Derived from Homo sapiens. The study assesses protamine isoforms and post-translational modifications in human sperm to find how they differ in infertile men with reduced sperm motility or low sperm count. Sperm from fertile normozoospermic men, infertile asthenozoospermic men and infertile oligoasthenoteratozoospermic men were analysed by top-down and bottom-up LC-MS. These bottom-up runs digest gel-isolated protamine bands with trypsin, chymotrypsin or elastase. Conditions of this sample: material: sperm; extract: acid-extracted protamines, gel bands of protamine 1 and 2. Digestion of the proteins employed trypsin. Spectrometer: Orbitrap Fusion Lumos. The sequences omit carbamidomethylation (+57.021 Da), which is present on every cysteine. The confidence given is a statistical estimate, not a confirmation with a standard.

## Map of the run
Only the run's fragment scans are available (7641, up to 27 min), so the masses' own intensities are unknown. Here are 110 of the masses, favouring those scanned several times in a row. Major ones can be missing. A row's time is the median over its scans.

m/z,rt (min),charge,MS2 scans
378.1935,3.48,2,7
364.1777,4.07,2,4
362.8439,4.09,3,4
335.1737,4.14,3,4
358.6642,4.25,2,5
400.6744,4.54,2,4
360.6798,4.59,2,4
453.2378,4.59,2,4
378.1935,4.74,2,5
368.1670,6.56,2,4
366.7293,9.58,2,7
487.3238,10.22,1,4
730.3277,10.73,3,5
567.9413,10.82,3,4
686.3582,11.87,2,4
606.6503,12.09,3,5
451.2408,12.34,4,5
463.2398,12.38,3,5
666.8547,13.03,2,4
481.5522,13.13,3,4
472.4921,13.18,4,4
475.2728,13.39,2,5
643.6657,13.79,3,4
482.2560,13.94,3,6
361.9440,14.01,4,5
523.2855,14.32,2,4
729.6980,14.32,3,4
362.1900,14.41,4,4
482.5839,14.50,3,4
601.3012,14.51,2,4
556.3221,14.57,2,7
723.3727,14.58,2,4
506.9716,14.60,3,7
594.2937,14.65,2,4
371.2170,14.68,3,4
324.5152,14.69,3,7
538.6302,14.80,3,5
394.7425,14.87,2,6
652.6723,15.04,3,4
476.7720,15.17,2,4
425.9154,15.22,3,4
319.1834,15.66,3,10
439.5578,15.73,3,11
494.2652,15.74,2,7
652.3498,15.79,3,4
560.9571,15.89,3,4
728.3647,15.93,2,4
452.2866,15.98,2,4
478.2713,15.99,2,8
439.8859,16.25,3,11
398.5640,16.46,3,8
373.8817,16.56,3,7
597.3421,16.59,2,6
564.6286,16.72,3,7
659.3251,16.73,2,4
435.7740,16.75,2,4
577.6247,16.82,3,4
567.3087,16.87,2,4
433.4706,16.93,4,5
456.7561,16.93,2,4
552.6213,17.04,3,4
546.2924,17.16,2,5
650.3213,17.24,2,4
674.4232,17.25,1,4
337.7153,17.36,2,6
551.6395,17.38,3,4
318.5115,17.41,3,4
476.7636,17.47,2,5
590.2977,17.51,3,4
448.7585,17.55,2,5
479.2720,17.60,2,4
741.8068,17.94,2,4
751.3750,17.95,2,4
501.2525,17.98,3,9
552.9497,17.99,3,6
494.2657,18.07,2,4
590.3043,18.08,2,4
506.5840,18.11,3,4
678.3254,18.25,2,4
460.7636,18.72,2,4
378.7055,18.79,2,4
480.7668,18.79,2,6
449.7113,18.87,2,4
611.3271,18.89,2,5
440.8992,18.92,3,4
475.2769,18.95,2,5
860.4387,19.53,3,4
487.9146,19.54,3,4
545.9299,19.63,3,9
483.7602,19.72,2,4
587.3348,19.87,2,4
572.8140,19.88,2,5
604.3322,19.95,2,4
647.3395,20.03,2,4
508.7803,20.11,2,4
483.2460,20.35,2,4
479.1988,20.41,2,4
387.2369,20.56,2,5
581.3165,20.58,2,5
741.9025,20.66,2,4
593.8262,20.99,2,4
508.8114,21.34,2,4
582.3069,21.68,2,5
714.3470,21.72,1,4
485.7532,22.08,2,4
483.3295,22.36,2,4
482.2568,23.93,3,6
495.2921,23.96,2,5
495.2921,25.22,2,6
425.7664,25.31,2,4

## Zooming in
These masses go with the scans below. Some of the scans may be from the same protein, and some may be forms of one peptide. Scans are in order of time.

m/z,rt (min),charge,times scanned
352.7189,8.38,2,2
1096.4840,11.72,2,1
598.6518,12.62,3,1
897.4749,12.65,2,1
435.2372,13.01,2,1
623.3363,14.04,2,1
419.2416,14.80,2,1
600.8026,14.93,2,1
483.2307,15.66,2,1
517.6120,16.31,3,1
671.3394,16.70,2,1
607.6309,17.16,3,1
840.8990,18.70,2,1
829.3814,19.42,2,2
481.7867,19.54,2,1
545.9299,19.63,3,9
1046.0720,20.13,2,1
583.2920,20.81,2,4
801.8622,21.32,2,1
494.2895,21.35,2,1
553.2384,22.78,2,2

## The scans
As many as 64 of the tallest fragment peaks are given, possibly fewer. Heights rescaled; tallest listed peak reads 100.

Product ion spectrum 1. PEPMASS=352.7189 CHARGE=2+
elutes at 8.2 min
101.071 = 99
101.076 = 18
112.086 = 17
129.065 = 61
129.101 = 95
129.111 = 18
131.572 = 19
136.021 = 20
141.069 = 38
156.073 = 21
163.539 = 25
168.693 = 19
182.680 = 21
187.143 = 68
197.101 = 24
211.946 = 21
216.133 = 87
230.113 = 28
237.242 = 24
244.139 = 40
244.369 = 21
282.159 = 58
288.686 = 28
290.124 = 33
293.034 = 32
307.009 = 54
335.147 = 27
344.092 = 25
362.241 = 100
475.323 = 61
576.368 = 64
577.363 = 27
Proposed peptide: GATISKK
ID confidence: medium
Also possible: none
Explained peaks: 101.071: a2, 129.065: b2, 129.101: y1-H2O, 230.113: b3, 288.686: y5²⁺, 362.241: y3, 475.323: y4, 576.368: y5

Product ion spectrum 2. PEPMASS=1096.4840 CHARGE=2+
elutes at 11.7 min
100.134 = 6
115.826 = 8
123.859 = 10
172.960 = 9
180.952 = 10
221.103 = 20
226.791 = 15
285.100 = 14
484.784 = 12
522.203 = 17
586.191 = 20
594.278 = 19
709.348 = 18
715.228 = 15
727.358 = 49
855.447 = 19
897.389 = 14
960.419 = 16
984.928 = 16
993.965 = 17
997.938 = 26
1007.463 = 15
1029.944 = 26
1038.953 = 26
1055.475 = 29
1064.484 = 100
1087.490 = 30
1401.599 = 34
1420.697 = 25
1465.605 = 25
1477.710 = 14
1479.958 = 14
Proposed peptide: M[Oxidation]HEGDEGPGHHHKPGLGEGTP
ID confidence: fairly high
Also possible: none
Explained peaks: 221.103: b2-CH4SO, 285.100: b2, 586.191: b5, 709.348: y8-H2O, 715.228: b6, 727.358: y8, 855.447: y9, 1029.944: b20-H2O²⁺, 1038.953: b20²⁺, 1064.484: precursor-CH4SO²⁺, 1087.490: precursor-H2O²⁺, 1401.599: b13-CH4SO, 1420.697: y14, 1465.605: b13, 1477.710: y15

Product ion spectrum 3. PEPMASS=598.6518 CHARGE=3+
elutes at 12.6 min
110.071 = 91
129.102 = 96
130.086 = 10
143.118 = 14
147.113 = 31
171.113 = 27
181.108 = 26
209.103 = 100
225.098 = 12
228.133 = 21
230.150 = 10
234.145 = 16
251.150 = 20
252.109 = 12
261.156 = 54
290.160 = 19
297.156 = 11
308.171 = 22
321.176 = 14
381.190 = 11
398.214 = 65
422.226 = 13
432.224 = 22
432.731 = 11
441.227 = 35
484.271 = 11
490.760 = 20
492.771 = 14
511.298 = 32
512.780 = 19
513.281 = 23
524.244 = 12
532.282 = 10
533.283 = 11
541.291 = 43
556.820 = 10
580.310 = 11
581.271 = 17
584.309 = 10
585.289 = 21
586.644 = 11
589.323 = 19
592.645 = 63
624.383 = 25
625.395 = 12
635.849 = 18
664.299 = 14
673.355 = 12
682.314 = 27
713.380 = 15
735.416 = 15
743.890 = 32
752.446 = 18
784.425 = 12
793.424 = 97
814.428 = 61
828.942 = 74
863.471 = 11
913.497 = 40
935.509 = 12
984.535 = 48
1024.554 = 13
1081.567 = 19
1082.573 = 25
Proposed peptide: HAVSEGTKAVTKYTSSK
ID confidence: high
Also possible: none
Explained peaks: 110.071: imm H, 129.102: y1-H2O, 130.086: y1-NH3, 143.118: AV-CO internal, 147.113: y1, 171.113: AV internal, 181.108: a2, 209.103: b2, 230.150: TK internal, 234.145: y2, 290.160: b3-H2O, 308.171: b3, 321.176: y3, 422.226: y4, 432.224: b9-H2O²⁺, 441.227: b9²⁺, 490.760: b10²⁺, 492.771: y9²⁺, 524.244: b5, 532.282: b11-H2O²⁺, 541.291: b11²⁺, 556.820: y10²⁺, 581.271: b6, 585.289: y5, 592.645: precursor-H2O³⁺, 635.849: y12²⁺, 664.299: b7-H2O, 682.314: b7, 713.380: y6, 743.890: y14²⁺, 784.425: y15-H2O²⁺, 793.424: y15²⁺, 814.428: y7, 828.942: y16²⁺, 913.497: y8, 984.535: y9, 1081.567: b11, 1082.573: b11+i

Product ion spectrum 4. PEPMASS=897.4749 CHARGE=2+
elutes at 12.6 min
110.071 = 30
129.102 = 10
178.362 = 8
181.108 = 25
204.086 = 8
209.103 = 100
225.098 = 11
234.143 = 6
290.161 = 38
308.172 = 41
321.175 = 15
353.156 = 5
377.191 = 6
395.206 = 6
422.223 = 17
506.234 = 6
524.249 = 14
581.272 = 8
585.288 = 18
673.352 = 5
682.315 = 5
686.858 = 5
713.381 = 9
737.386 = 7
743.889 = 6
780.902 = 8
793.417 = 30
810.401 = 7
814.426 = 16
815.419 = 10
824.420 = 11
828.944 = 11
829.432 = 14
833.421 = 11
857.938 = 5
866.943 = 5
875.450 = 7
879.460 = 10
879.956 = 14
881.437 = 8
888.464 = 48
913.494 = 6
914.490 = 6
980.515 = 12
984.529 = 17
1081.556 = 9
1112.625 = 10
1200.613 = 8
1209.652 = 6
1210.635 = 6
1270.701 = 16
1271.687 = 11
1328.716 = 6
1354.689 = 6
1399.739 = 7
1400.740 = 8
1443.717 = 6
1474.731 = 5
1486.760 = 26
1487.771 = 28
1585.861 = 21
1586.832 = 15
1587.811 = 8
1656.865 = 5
The same neutral mass as scan 3, at another charge and at about the same time. The peaks in common include that scan's y5, y6, y7, y8, y9, y14²⁺, y15²⁺ and y16²⁺.
Proposed peptide: HAVSEGTKAVTKYTSSK
ID confidence: high
Also possible: none
Explained peaks: 110.071: imm H, 129.102: y1-H2O, 181.108: a2, 209.103: b2, 234.143: y2, 290.161: b3-H2O, 308.172: b3, 321.175: y3, 377.191: b4-H2O, 395.206: b4, 422.223: y4, 506.234: b5-H2O, 524.249: b5, 581.272: b6, 585.288: y5, 682.315: b7, 686.858: b13²⁺, 713.381: y6, 737.386: b14²⁺, 743.889: y14²⁺, 780.902: b15²⁺, 793.417: y15²⁺, 810.401: b8, 814.426: y7, 815.419: b16-H2O²⁺, 824.420: b16²⁺, 828.944: y16²⁺, 881.437: b9, 888.464: precursor-H2O²⁺, 913.494: y8, 914.490: y8+i, 980.515: b10, 984.529: y9, 1081.556: b11, 1112.625: y10, 1209.652: b12, 1270.701: y12, 1354.689: b13-H2O, 1399.739: y13, 1400.740: y13+i, 1486.760: y14, 1487.771: y14+i, 1585.861: y15, 1656.865: y16

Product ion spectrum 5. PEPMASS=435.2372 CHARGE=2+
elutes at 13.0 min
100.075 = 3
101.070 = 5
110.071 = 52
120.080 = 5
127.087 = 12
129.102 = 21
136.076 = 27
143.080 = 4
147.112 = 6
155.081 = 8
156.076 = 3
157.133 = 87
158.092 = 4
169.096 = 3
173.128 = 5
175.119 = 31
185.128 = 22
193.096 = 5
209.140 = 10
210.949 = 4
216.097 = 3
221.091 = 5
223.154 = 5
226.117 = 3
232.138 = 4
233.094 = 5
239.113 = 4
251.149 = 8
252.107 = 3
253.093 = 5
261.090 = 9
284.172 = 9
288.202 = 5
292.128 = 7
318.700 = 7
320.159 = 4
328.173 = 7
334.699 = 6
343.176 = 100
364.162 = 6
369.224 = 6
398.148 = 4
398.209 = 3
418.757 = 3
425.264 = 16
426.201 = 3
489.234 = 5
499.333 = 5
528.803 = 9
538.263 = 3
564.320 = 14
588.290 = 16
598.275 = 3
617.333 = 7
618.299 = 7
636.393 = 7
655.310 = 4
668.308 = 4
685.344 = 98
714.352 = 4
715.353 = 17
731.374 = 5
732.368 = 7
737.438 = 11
Proposed peptide: ALPM[Dioxidation]HIR
ID confidence: fairly high
Also possible: none
Explained peaks: 110.071: imm H, 157.133: a2, 158.092: y1-NH3, 175.119: y1, 185.128: b2, 223.154: HI-CO internal, 233.094: PM[Dioxidation]-CO internal, 251.149: HI internal, 261.090: PM[Dioxidation] internal, 288.202: y2, 343.176: y5²⁺, 398.148: PM[Dioxidation]H internal, 425.264: y3, 588.290: y4, 685.344: y5

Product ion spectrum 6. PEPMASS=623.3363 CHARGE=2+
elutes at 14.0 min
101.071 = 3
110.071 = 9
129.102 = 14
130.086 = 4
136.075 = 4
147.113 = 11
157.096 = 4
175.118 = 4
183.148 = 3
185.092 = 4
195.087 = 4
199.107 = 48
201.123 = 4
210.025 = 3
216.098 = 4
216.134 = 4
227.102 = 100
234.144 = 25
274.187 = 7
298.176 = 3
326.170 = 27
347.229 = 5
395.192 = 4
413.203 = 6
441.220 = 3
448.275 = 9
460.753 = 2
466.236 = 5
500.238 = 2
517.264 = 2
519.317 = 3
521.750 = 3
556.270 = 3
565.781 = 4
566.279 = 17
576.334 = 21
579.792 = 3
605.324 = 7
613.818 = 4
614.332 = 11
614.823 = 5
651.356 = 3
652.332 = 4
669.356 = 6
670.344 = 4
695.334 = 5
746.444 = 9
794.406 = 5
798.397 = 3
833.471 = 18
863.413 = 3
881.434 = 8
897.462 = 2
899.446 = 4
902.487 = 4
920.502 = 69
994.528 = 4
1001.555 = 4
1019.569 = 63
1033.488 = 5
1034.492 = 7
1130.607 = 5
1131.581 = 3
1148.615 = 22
Proposed peptide: PEVSSK[Acetyl]GATISK
ID confidence: fairly high
Also possible: none
Explained peaks: 129.102: y1-H2O, 130.086: y1-NH3, 147.113: y1, 199.107: a2, 201.123: IS internal, 216.134: y2-H2O, 227.102: b2, 234.144: y2, 298.176: a3, 326.170: b3, 347.229: y3, 395.192: b4-H2O, 413.203: b4, 441.220: b9-H2O²⁺, 448.275: y4, 460.753: y9²⁺, 500.238: b5, 519.317: y5, 576.334: y6, 614.332: precursor-H2O²⁺, 614.823: precursor-NH3²⁺, 652.332: b6-H2O, 670.344: b6, 746.444: y7, 798.397: b8, 833.471: y8, 881.434: b9-H2O, 899.446: b9, 902.487: y9-H2O, 920.502: y9, 994.528: b10-H2O, 1001.555: y10-H2O, 1019.569: y10, 1130.607: y11-H2O, 1131.581: y11-NH3, 1148.615: y11

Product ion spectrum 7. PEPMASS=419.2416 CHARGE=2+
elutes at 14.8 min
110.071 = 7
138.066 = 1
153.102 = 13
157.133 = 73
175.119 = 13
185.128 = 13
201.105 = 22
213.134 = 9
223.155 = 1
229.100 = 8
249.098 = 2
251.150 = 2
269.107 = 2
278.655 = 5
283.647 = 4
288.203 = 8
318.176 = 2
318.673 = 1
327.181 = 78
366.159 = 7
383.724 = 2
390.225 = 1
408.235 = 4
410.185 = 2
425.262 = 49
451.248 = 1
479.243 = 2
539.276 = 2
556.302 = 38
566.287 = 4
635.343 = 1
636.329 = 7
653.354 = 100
Compared with scan 5, the neutral mass is about 31.99 Da lighter. The peaks in common include scan 5's b2, y1, y2 and y3. Shifted by that mass, divided by the ion's charge: scan 5's y4 to 556.302, y5 to 653.354, y5²⁺ to 327.181.
Proposed peptide: ALPMHIR
ID confidence: high
Also possible: none
Explained peaks: 110.071: imm H, 157.133: a2, 175.119: y1, 185.128: b2, 201.105: PM-CO internal, 223.155: HI-CO internal, 229.100: PM internal, 251.150: HI internal, 269.107: MH internal, 278.655: y4²⁺, 288.203: y2, 327.181: y5²⁺, 366.159: PMH internal, 383.724: y6²⁺, 408.235: y3-NH3, 425.262: y3, 479.243: LPMH internal, 539.276: y4-NH3, 556.302: y4, 636.329: y5-NH3, 653.354: y5

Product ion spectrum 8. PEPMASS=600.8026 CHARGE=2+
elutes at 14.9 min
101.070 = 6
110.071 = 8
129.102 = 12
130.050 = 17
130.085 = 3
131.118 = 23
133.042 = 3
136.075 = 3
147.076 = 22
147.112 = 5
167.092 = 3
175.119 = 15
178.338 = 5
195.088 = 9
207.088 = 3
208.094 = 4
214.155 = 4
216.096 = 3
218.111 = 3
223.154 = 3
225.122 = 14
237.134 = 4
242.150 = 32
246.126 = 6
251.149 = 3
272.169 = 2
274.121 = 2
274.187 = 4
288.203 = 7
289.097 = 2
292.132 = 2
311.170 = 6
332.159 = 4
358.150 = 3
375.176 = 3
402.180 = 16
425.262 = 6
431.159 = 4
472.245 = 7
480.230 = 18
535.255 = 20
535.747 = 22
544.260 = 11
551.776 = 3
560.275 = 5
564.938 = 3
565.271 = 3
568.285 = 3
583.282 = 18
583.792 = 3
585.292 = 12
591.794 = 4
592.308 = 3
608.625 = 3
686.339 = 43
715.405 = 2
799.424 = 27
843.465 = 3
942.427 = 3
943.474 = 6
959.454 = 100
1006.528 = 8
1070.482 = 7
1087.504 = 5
Proposed peptide: LQCITCHLR
ID confidence: high
Also possible: none
Explained peaks: 101.070: imm Q, 110.071: imm H, 133.042: imm C(cam), 175.119: y1, 214.155: a2, 223.154: HL-CO internal, 225.122: b2-NH3, 242.150: b2, 246.126: CI-CO internal, 251.149: HL internal, 274.121: CI internal, 288.203: y2, 289.097: QC internal, 402.180: b3, 425.262: y3, 480.230: y7²⁺, 535.255: y8-H2O²⁺, 535.747: y8-NH3²⁺, 544.260: y8²⁺, 585.292: y4, 591.794: precursor-H2O²⁺, 686.339: y5, 799.424: y6, 942.427: y7-NH3, 959.454: y7, 1070.482: y8-NH3, 1087.504: y8

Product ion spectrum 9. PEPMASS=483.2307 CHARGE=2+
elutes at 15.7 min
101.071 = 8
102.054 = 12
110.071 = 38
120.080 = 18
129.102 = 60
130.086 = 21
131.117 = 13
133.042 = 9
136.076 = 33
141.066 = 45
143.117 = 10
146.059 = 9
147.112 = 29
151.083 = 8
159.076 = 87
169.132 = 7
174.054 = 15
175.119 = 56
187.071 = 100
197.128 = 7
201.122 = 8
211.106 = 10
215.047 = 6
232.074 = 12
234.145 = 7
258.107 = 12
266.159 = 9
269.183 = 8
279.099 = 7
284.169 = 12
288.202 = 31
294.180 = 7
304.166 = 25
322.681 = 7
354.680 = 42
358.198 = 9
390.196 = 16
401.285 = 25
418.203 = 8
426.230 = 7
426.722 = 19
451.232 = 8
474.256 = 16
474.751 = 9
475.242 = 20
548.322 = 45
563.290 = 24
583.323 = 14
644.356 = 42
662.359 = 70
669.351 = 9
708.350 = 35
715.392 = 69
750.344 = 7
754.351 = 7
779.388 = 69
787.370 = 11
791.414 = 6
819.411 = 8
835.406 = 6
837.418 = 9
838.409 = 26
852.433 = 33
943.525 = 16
Proposed peptide: GEACM[Oxidation]LLR
ID confidence: high
Also possible: none
Explained peaks: 102.054: imm E, 133.042: imm C(cam), 159.076: a2, 175.119: y1, 187.071: b2, 258.107: b3, 288.202: y2, 322.681: y5-CH4SO²⁺, 354.680: y5²⁺, 358.198: y6-CH4SO²⁺, 390.196: y6²⁺, 401.285: y3, 451.232: precursor-CH4SO²⁺, 548.322: y4, 644.356: y5-CH4SO, 708.350: y5, 715.392: y6-CH4SO, 779.388: y6

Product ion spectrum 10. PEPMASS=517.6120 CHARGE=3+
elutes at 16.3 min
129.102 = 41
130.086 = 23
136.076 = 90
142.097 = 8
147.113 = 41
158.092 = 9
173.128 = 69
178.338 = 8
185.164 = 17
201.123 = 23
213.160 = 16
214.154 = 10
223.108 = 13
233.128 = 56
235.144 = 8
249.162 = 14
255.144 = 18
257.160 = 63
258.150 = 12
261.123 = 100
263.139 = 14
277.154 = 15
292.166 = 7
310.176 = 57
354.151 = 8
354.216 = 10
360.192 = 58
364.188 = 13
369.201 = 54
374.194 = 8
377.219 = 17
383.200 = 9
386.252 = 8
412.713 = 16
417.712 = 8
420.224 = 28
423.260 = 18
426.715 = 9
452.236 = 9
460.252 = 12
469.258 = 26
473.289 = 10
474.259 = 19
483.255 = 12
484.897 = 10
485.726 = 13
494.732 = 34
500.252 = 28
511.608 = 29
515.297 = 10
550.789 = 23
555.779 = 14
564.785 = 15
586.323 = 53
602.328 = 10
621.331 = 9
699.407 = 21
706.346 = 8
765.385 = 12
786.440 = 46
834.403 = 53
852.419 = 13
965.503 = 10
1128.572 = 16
Proposed peptide: TRKESYSIYIYK
ID confidence: high
Also possible: none
Explained peaks: 129.102: y1-H2O, 130.086: y1-NH3, 136.076: imm Y, 147.113: y1, 173.128: SI-CO internal, 201.123: SI internal, 249.162: IY-CO internal, 258.150: b4²⁺, 277.154: IY internal, 292.166: y2-H2O, 310.176: y2, 364.188: YSI internal, 374.194: b6-H2O²⁺, 383.200: b6²⁺, 386.252: b3, 417.712: b7-H2O²⁺, 423.260: y3, 426.715: b7²⁺, 483.255: b8²⁺, 511.608: precursor-H2O³⁺, 515.297: b4, 555.779: b9-H2O²⁺, 564.785: b9²⁺, 586.323: y4, 602.328: b5, 621.331: b10²⁺, 699.407: y5, 765.385: b6, 786.440: y6, 834.403: b7-H2O, 852.419: b7, 965.503: b8, 1128.572: b9

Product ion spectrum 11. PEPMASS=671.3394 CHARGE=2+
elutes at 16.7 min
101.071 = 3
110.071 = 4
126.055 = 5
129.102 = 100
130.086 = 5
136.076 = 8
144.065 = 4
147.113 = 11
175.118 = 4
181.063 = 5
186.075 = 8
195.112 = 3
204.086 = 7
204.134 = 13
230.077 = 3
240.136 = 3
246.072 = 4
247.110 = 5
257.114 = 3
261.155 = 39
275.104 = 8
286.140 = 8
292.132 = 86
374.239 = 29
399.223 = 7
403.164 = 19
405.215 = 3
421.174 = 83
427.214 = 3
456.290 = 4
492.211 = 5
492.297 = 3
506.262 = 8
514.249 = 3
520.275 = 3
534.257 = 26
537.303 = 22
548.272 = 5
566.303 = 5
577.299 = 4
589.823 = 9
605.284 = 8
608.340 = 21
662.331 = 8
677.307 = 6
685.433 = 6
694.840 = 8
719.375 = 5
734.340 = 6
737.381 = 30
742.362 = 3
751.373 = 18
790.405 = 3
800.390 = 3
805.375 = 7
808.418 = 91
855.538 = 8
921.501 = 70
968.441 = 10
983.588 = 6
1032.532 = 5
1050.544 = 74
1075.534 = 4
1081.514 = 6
Proposed peptide: M[Dioxidation]KEIAEAYLGGK
ID confidence: fairly high
Also possible: none
Explained peaks: 129.102: y1-H2O, 130.086: y1-NH3, 136.076: imm Y, 147.113: y1, 204.134: y2, 261.155: y3, 275.104: b2-NH3, 292.132: b2, 374.239: y4, 403.164: b3-H2O, 405.215: AYLG internal, 421.174: b3, 506.262: a4, 520.275: y5-NH3, 534.257: b4, 537.303: y5, 589.823: y11²⁺, 608.340: y6, 662.331: precursor-H2O²⁺, 719.375: y7-H2O, 734.340: b6, 737.381: y7, 790.405: y8-H2O, 805.375: b7, 808.418: y8, 921.501: y9, 968.441: b8, 1032.532: y10-H2O, 1050.544: y10, 1081.514: b9

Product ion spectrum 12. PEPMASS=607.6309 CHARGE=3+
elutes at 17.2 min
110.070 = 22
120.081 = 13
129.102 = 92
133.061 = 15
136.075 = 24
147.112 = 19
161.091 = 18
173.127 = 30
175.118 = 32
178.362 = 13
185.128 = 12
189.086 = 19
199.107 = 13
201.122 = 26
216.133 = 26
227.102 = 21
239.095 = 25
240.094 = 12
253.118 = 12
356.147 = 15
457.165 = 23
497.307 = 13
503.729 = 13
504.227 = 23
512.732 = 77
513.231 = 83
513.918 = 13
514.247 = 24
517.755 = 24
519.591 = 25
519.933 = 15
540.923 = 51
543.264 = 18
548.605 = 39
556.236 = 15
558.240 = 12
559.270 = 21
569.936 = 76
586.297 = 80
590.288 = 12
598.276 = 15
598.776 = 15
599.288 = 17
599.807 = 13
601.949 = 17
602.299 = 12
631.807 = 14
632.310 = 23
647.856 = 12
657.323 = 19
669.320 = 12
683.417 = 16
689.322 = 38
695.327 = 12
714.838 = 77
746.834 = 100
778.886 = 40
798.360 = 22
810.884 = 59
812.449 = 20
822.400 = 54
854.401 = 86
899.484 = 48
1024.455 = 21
Proposed peptide: LSKDDIDRM[Oxidation]VQEAER
ID confidence: high
Also possible: none
Explained peaks: 173.127: a2, 175.118: y1, 201.122: b2, 517.755: y8²⁺, 540.923: y13³⁺, 559.270: b5, 569.936: y14³⁺, 586.297: b10-H2O²⁺, 599.807: y10-CH4SO²⁺, 601.949: precursor-NH3³⁺, 631.807: y10²⁺, 657.323: y11-CH4SO²⁺, 689.322: y11²⁺, 714.838: b12-H2O²⁺, 746.834: y12²⁺, 778.886: y13-CH4SO²⁺, 810.884: y13²⁺, 822.400: y14-CH4SO²⁺, 854.401: y14²⁺

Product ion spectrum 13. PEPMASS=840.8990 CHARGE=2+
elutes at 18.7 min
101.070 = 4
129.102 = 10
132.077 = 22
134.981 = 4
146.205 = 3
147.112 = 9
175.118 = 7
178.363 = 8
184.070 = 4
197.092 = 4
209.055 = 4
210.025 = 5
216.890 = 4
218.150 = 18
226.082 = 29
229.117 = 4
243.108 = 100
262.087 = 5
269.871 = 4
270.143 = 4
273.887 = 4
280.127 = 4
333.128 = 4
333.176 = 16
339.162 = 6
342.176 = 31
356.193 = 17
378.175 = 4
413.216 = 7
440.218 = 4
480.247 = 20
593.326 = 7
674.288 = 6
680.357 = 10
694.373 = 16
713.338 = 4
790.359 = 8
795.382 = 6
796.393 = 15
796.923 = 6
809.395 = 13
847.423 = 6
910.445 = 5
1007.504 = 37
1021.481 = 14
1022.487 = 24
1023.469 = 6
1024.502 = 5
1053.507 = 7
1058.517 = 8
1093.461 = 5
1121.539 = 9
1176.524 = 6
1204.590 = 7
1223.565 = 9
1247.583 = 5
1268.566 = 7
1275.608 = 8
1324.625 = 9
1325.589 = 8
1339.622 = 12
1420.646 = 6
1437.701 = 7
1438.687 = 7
Proposed peptide: NQVAM[Oxidation]NPTN[Deamidated]TIFDAK
ID confidence: high
Also possible: none
Explained peaks: 101.070: imm Q, 129.102: y1-H2O, 147.112: y1, 218.150: y2, 226.082: b2-NH3, 243.108: b2, 262.087: M[Oxidation]N internal, 333.176: y3, 342.176: b3, 413.216: b4, 480.247: y4, 593.326: y5, 674.288: b6, 694.373: y6, 809.395: y7, 910.445: y8, 1007.504: y9, 1121.539: y10, 1268.566: y11, 1339.622: y12, 1438.687: y13

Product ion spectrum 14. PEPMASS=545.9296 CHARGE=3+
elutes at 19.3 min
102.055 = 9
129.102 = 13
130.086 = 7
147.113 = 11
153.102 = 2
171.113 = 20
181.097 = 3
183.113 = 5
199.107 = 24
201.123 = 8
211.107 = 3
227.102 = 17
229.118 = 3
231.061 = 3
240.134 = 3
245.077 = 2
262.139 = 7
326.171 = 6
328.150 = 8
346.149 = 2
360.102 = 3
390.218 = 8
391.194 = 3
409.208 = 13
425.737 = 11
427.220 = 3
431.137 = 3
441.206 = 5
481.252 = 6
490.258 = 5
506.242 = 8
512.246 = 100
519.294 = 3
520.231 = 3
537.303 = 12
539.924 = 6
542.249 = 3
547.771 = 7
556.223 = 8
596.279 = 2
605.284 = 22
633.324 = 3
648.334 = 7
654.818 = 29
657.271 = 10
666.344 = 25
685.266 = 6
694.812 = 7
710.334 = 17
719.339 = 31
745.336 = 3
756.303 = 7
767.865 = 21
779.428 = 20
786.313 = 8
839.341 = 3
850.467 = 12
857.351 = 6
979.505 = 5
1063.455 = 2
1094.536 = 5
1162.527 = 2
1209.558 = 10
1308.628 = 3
Proposed peptide: TPEVDDEALEKFDK
ID confidence: high
Also possible: none
Explained peaks: 102.055: imm E, 129.102: y1-H2O, 130.086: y1-NH3, 147.113: y1, 171.113: a2, 181.097: b2-H2O, 199.107: b2, 201.123: EV-CO internal, 211.107: EV-H2O internal, 227.102: PE internal, 229.118: EV internal, 231.061: DD internal, 245.077: DE internal, 262.139: y2, 326.171: PEV internal, 328.150: b3, 360.102: DDE internal, 390.218: y6²⁺, 391.194: y3-H2O, 409.208: y3, 425.737: y7²⁺, 427.220: b4, 431.137: DDEA internal, 481.252: y8-H2O²⁺, 490.258: y8²⁺, 512.246: y13³⁺, 519.294: y4-H2O, 537.303: y4, 539.924: precursor-H2O³⁺, 542.249: b5, 547.771: y9²⁺, 556.223: PEVDD internal, 596.279: y10-H2O²⁺, 605.284: y10²⁺, 648.334: y5-H2O, 654.818: y11²⁺, 657.271: b6, 666.344: y5, 685.266: PEVDDE internal, 710.334: y12-H2O²⁺, 719.339: y12²⁺, 745.336: b13²⁺, 767.865: y13²⁺, 779.428: y6, 786.313: b7, 839.341: b8-H2O, 850.467: y7, 857.351: b8, 979.505: y8, 1094.536: y9, 1209.558: y10, 1308.628: y11

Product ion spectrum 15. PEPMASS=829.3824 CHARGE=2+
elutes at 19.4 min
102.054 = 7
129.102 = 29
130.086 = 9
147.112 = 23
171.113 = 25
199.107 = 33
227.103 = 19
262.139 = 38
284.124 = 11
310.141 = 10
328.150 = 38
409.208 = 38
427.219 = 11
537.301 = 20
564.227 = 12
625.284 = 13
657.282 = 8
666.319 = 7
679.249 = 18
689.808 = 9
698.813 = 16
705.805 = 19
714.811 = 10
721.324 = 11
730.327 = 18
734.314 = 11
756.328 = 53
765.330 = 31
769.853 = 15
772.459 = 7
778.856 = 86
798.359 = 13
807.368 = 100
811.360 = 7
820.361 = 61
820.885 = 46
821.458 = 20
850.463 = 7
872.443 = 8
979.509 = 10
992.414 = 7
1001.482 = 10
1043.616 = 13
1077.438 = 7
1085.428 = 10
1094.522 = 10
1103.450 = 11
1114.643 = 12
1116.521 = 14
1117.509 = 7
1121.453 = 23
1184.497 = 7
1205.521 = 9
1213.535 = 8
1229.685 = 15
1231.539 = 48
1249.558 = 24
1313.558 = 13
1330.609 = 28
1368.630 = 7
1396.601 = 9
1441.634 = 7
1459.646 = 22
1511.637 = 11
Proposed peptide: none found

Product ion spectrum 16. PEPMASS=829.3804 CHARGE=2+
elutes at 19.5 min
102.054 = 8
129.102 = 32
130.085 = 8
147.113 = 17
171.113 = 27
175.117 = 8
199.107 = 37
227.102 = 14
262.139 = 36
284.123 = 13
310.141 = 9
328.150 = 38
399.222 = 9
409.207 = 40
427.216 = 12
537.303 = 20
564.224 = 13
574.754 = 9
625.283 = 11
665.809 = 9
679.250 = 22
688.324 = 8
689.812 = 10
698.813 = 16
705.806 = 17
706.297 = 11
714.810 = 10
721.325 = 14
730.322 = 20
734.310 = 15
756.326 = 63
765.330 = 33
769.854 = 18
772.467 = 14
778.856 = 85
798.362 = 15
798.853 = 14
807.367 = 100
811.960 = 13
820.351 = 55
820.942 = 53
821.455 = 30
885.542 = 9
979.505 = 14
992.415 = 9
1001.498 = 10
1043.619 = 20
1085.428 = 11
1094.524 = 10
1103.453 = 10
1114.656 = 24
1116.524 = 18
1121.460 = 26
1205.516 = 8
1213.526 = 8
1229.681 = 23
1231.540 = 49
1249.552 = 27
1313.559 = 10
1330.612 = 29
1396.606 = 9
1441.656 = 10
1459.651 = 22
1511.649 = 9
Proposed peptide: unknown

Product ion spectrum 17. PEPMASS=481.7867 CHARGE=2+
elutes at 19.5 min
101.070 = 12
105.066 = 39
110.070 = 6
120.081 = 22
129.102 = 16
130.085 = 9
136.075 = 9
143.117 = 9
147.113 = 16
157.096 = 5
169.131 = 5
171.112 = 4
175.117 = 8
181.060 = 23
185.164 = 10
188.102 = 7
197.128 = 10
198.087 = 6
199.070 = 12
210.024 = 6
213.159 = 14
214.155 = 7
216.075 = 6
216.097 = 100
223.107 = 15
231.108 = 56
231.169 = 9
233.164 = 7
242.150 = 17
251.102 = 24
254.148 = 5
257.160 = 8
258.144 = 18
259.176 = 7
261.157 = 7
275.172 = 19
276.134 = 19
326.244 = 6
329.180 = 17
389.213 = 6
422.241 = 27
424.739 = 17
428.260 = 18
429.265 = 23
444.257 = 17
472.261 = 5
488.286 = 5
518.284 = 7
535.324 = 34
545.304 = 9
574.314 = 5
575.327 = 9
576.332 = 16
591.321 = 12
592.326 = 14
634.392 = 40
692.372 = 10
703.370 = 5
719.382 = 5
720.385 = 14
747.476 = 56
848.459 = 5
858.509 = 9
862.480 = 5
Proposed peptide: SQIVLFQK
ID confidence: high
Also possible: none
Explained peaks: 101.070: imm Q, 120.081: imm F, 129.102: y1-H2O, 130.085: y1-NH3, 147.113: y1, 185.164: IV-CO internal, 188.102: a2, 198.087: b2-H2O, 199.070: b2-NH3, 213.159: IV internal, 214.155: QI-CO internal, 216.097: b2, 242.150: QI internal, 257.160: y2-H2O, 258.144: y2-NH3, 275.172: y2, 276.134: FQ internal, 326.244: IVL internal, 329.180: b3, 422.241: y3, 488.286: VLFQ internal, 535.324: y4, 634.392: y5, 747.476: y6, 858.509: y7-NH3

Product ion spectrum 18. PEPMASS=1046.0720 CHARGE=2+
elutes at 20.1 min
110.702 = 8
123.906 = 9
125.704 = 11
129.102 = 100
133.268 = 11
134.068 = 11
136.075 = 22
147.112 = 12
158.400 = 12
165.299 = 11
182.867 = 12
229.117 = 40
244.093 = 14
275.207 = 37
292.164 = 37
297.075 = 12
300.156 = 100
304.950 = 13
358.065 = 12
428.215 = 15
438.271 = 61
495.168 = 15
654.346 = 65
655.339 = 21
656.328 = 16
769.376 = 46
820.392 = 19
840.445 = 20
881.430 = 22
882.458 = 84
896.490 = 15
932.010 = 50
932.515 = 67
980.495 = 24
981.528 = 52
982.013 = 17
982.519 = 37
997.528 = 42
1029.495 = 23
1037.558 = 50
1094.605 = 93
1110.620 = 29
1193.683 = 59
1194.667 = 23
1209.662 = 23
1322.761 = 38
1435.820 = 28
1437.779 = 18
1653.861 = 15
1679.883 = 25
Proposed peptide: IDALNENKVLVLDTDYKK
ID confidence: high
Also possible: none
Explained peaks: 129.102: y1-H2O, 136.075: imm Y, 147.112: y1, 229.117: b2, 244.093: NE internal, 275.207: y2, 292.164: YK internal, 300.156: b3, 428.215: ALNE internal, 438.271: y3, 495.168: DTDY internal, 654.346: y5, 656.328: b6, 769.376: y6, 881.430: b8-NH3, 882.458: y7, 896.490: y15²⁺, 932.010: y16²⁺, 932.515: y16²⁺+i, 980.495: b9-NH3, 981.528: y8, 997.528: b9, 1037.558: precursor-NH3²⁺, 1094.605: y9, 1110.620: b10, 1193.683: y10, 1209.662: b11, 1322.761: b12, 1435.820: y12, 1437.779: b13, 1653.861: b15

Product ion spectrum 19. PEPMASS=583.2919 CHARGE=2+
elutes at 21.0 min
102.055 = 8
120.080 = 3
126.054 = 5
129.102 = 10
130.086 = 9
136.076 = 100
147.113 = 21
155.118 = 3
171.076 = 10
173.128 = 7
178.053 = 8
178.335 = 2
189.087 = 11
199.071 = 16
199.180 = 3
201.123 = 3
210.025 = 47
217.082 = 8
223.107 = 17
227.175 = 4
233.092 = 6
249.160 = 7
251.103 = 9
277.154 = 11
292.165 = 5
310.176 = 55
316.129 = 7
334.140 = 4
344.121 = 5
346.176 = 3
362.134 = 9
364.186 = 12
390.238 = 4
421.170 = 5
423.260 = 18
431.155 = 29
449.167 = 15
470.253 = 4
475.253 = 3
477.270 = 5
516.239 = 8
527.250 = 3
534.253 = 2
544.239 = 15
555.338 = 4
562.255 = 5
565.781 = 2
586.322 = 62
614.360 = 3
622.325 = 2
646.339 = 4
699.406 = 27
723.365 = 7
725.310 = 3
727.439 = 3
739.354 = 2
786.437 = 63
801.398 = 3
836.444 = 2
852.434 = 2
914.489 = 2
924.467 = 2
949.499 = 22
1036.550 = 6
Relative to scan 10, the neutral mass is about 385.24 Da lighter. Recurring here: that scan's y1, y2, y3, y4, y5 and y6. Shifted by that mass: that scan's b5 to 217.082 (b2 here).
Proposed peptide: ESYSIYIYK
ID confidence: high
Also possible: none
Explained peaks: 102.055: a1, 129.102: y1-H2O, 130.086: y1-NH3, 136.076: imm Y, 147.113: y1, 173.128: SI-CO internal, 189.087: a2, 199.071: b2-H2O, 201.123: SI internal, 217.082: b2, 223.107: SY-CO internal, 233.092: SY-H2O internal, 249.160: IY-CO internal, 251.103: SY internal, 277.154: IY internal, 292.165: y2-H2O, 310.176: y2, 346.176: YSI-H2O internal, 362.134: b3-H2O, 364.186: YSI internal, 390.238: IYI internal, 423.260: y3, 449.167: b4-H2O, 475.253: y7²⁺, 477.270: SIYI internal, 527.250: YSIY internal, 562.255: b5-H2O, 586.322: y4, 699.406: y5, 725.310: b6-H2O, 786.437: y6, 949.499: y7

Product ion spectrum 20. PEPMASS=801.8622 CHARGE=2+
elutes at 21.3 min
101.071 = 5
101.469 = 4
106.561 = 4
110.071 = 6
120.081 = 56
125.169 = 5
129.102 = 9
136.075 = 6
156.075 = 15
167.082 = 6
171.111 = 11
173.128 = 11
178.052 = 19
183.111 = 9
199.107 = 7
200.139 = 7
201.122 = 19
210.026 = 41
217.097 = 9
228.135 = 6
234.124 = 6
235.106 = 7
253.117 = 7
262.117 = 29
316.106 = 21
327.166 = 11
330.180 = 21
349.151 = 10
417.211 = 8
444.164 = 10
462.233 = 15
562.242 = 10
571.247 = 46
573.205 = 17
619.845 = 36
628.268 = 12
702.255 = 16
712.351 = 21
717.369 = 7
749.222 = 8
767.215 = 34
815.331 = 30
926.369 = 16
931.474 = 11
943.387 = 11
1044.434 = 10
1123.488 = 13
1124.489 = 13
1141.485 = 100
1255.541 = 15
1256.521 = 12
Proposed peptide: LSFNPTQLEEQCH
ID confidence: high
Also possible: none
Explained peaks: 101.071: imm Q, 110.071: imm H, 120.081: imm F, 156.075: y1, 171.111: PT-CO internal, 173.128: a2, 183.111: b2-H2O, 199.107: PT internal, 201.122: b2, 217.097: SF-H2O internal, 234.124: FN-CO internal, 235.106: SF internal, 262.117: FN internal, 316.106: y2, 327.166: PTQ internal, 330.180: b3-H2O, 349.151: SFN internal, 444.164: y3, 462.233: b4, 562.242: y9-H2O²⁺, 571.247: y9²⁺, 573.205: y4, 628.268: y10²⁺, 815.331: y6, 926.369: y7-NH3, 943.387: y7, 1044.434: y8, 1123.488: y9-H2O, 1124.489: y9-H2O+i, 1141.485: y9, 1255.541: y10

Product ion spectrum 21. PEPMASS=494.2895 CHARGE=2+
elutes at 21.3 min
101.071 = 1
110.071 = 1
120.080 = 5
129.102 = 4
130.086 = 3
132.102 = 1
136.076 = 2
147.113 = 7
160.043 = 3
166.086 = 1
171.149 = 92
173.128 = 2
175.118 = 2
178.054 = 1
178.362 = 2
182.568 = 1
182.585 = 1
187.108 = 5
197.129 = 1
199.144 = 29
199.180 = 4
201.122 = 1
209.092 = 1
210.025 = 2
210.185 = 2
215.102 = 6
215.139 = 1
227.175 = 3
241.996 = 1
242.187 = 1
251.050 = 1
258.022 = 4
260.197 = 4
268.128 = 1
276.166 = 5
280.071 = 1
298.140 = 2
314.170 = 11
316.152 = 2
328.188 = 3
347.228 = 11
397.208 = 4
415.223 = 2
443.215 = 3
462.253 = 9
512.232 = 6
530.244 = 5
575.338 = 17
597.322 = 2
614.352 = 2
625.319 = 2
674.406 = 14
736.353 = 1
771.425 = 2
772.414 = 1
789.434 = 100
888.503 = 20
Proposed peptide: VVDVLDSIK
ID confidence: high
Also possible: none
Explained peaks: 129.102: y1-H2O, 130.086: y1-NH3, 147.113: y1, 171.149: a2, 173.128: SI-CO internal, 187.108: VD-CO internal, 199.144: b2, 201.122: SI internal, 215.102: VD internal, 242.187: y2-H2O, 260.197: y2, 298.140: LDS-H2O internal, 314.170: b3, 316.152: LDS internal, 328.188: DVL internal, 347.228: y3, 443.215: DVLD internal, 462.253: y4, 575.338: y5, 674.406: y6, 771.425: y7-H2O, 772.414: y7-NH3, 789.434: y7, 888.503: y8

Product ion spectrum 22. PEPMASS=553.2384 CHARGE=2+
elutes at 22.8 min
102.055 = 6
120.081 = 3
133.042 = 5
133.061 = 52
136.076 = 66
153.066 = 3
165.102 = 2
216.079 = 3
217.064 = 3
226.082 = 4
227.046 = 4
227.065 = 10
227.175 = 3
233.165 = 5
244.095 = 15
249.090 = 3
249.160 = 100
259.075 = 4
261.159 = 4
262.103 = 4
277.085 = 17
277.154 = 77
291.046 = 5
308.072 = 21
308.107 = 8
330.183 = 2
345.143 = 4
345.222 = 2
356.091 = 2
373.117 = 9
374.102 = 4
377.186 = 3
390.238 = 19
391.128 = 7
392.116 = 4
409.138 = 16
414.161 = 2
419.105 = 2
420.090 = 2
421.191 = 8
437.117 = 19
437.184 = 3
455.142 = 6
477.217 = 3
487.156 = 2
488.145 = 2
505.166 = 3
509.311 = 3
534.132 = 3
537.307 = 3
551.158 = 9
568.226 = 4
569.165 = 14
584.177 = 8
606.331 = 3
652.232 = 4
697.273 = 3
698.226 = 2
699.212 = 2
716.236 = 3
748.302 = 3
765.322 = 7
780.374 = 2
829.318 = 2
Proposed peptide: YLLFCM[Oxidation]EN
ID confidence: high
Also possible: none
Explained peaks: 102.055: imm E, 120.081: imm F, 133.042: imm C(cam), 133.061: y1, 136.076: imm Y, 227.175: LL internal, 233.165: LF-CO internal, 244.095: y2-H2O, 249.090: M[Oxidation]E-CO internal, 249.160: a2, 259.075: M[Oxidation]E-H2O internal, 261.159: LF internal, 262.103: y2, 277.085: M[Oxidation]E internal, 277.154: b2, 308.072: CM[Oxidation] internal, 308.107: FC internal, 390.238: b3, 391.128: y3-H2O, 392.116: y3-NH3, 409.138: y3, 419.105: CM[Oxidation]E-H2O internal, 421.191: LFC internal, 437.117: CM[Oxidation]E internal, 455.142: FCM[Oxidation] internal, 509.311: a4, 537.307: b4, 551.158: y4-H2O, 568.226: LFCM[Oxidation] internal, 569.165: y4, 698.226: y5-H2O, 699.212: y5-NH3, 716.236: y5, 765.322: y6-CH4SO, 780.374: b6-CH4SO, 829.318: y6

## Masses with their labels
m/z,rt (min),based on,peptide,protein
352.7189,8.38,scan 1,GATISKK (uncertain),"H2BC1, if the peptide is right"
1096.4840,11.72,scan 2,M[Oxidation]HEGDEGPGHHHKPGLGEGTP,S100A9
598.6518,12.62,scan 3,HAVSEGTKAVTKYTSSK,H2BC1 (or a close relative)
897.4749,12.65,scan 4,HAVSEGTKAVTKYTSSK,H2BC1 (or a close relative)
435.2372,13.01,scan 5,ALPM[Dioxidation]HIR,"LGB of Bos taurus, a contaminant"
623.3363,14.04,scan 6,PEVSSK[Acetyl]GATISK,H2BC1
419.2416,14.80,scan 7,ALPMHIR,"LGB of Bos taurus, a contaminant"
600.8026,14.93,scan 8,LQCITCHLR,PATE3
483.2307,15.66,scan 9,GEACM[Oxidation]LLR,PATE3
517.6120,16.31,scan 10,TRKESYSIYIYK,H2BC1
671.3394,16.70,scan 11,M[Dioxidation]KEIAEAYLGGK,HSPA2
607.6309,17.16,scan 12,LSKDDIDRM[Oxidation]VQEAER,HSPA2
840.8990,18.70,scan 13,NQVAM[Oxidation]NPTN[Deamidated]TIFDAK,HSPA2
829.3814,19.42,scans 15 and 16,no label,-
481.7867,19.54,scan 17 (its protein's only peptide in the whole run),SQIVLFQK,SPDYE1 (or a close relative) (rests on one peptide)
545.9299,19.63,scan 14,TPEVDDEALEKFDK,"LGB of Bos taurus, a contaminant"
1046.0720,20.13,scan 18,IDALNENKVLVLDTDYKK,"LGB of Bos taurus, a contaminant"
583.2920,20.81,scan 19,ESYSIYIYK,H2BC1
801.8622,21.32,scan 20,LSFNPTQLEEQCH,"LGB of Bos taurus, a contaminant"
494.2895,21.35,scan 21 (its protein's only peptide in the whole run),VVDVLDSIK,CA2 (rests on one peptide)
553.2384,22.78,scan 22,YLLFCM[Oxidation]EN,"LGB of Bos taurus, a contaminant"

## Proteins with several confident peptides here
- Scans 3, 4, 6, 10 and 19: 4 peptides of Histone H2B type 1-A (H2BC1, Q96A08). These scans cover residues 2-13, 34-45 and 111-127 of its 127 residues. 1 of the peptides could also come from a close relative. Scan 1 may belong here too.
- Scans 5, 7, 14, 18, 20 and 22: 5 peptides of Beta-lactoglobulin (LGB, P02754, Bos taurus), a common contaminant. These scans cover residues 100-125, 141-154 and 158-177 of its 178 residues.
- Scans 8 and 9: 2 peptides of Prostate and testis expressed protein 3 (PATE3, B3GLJ2). These scans cover residues 21-29 and 47-54 of its 98 residues.
- Scans 11, 12 and 13: 3 peptides of Heat shock-related 70 kDa protein 2 (HSPA2, P54652). These scans cover residues 58-72, 128-139 and 513-527 of its 639 residues.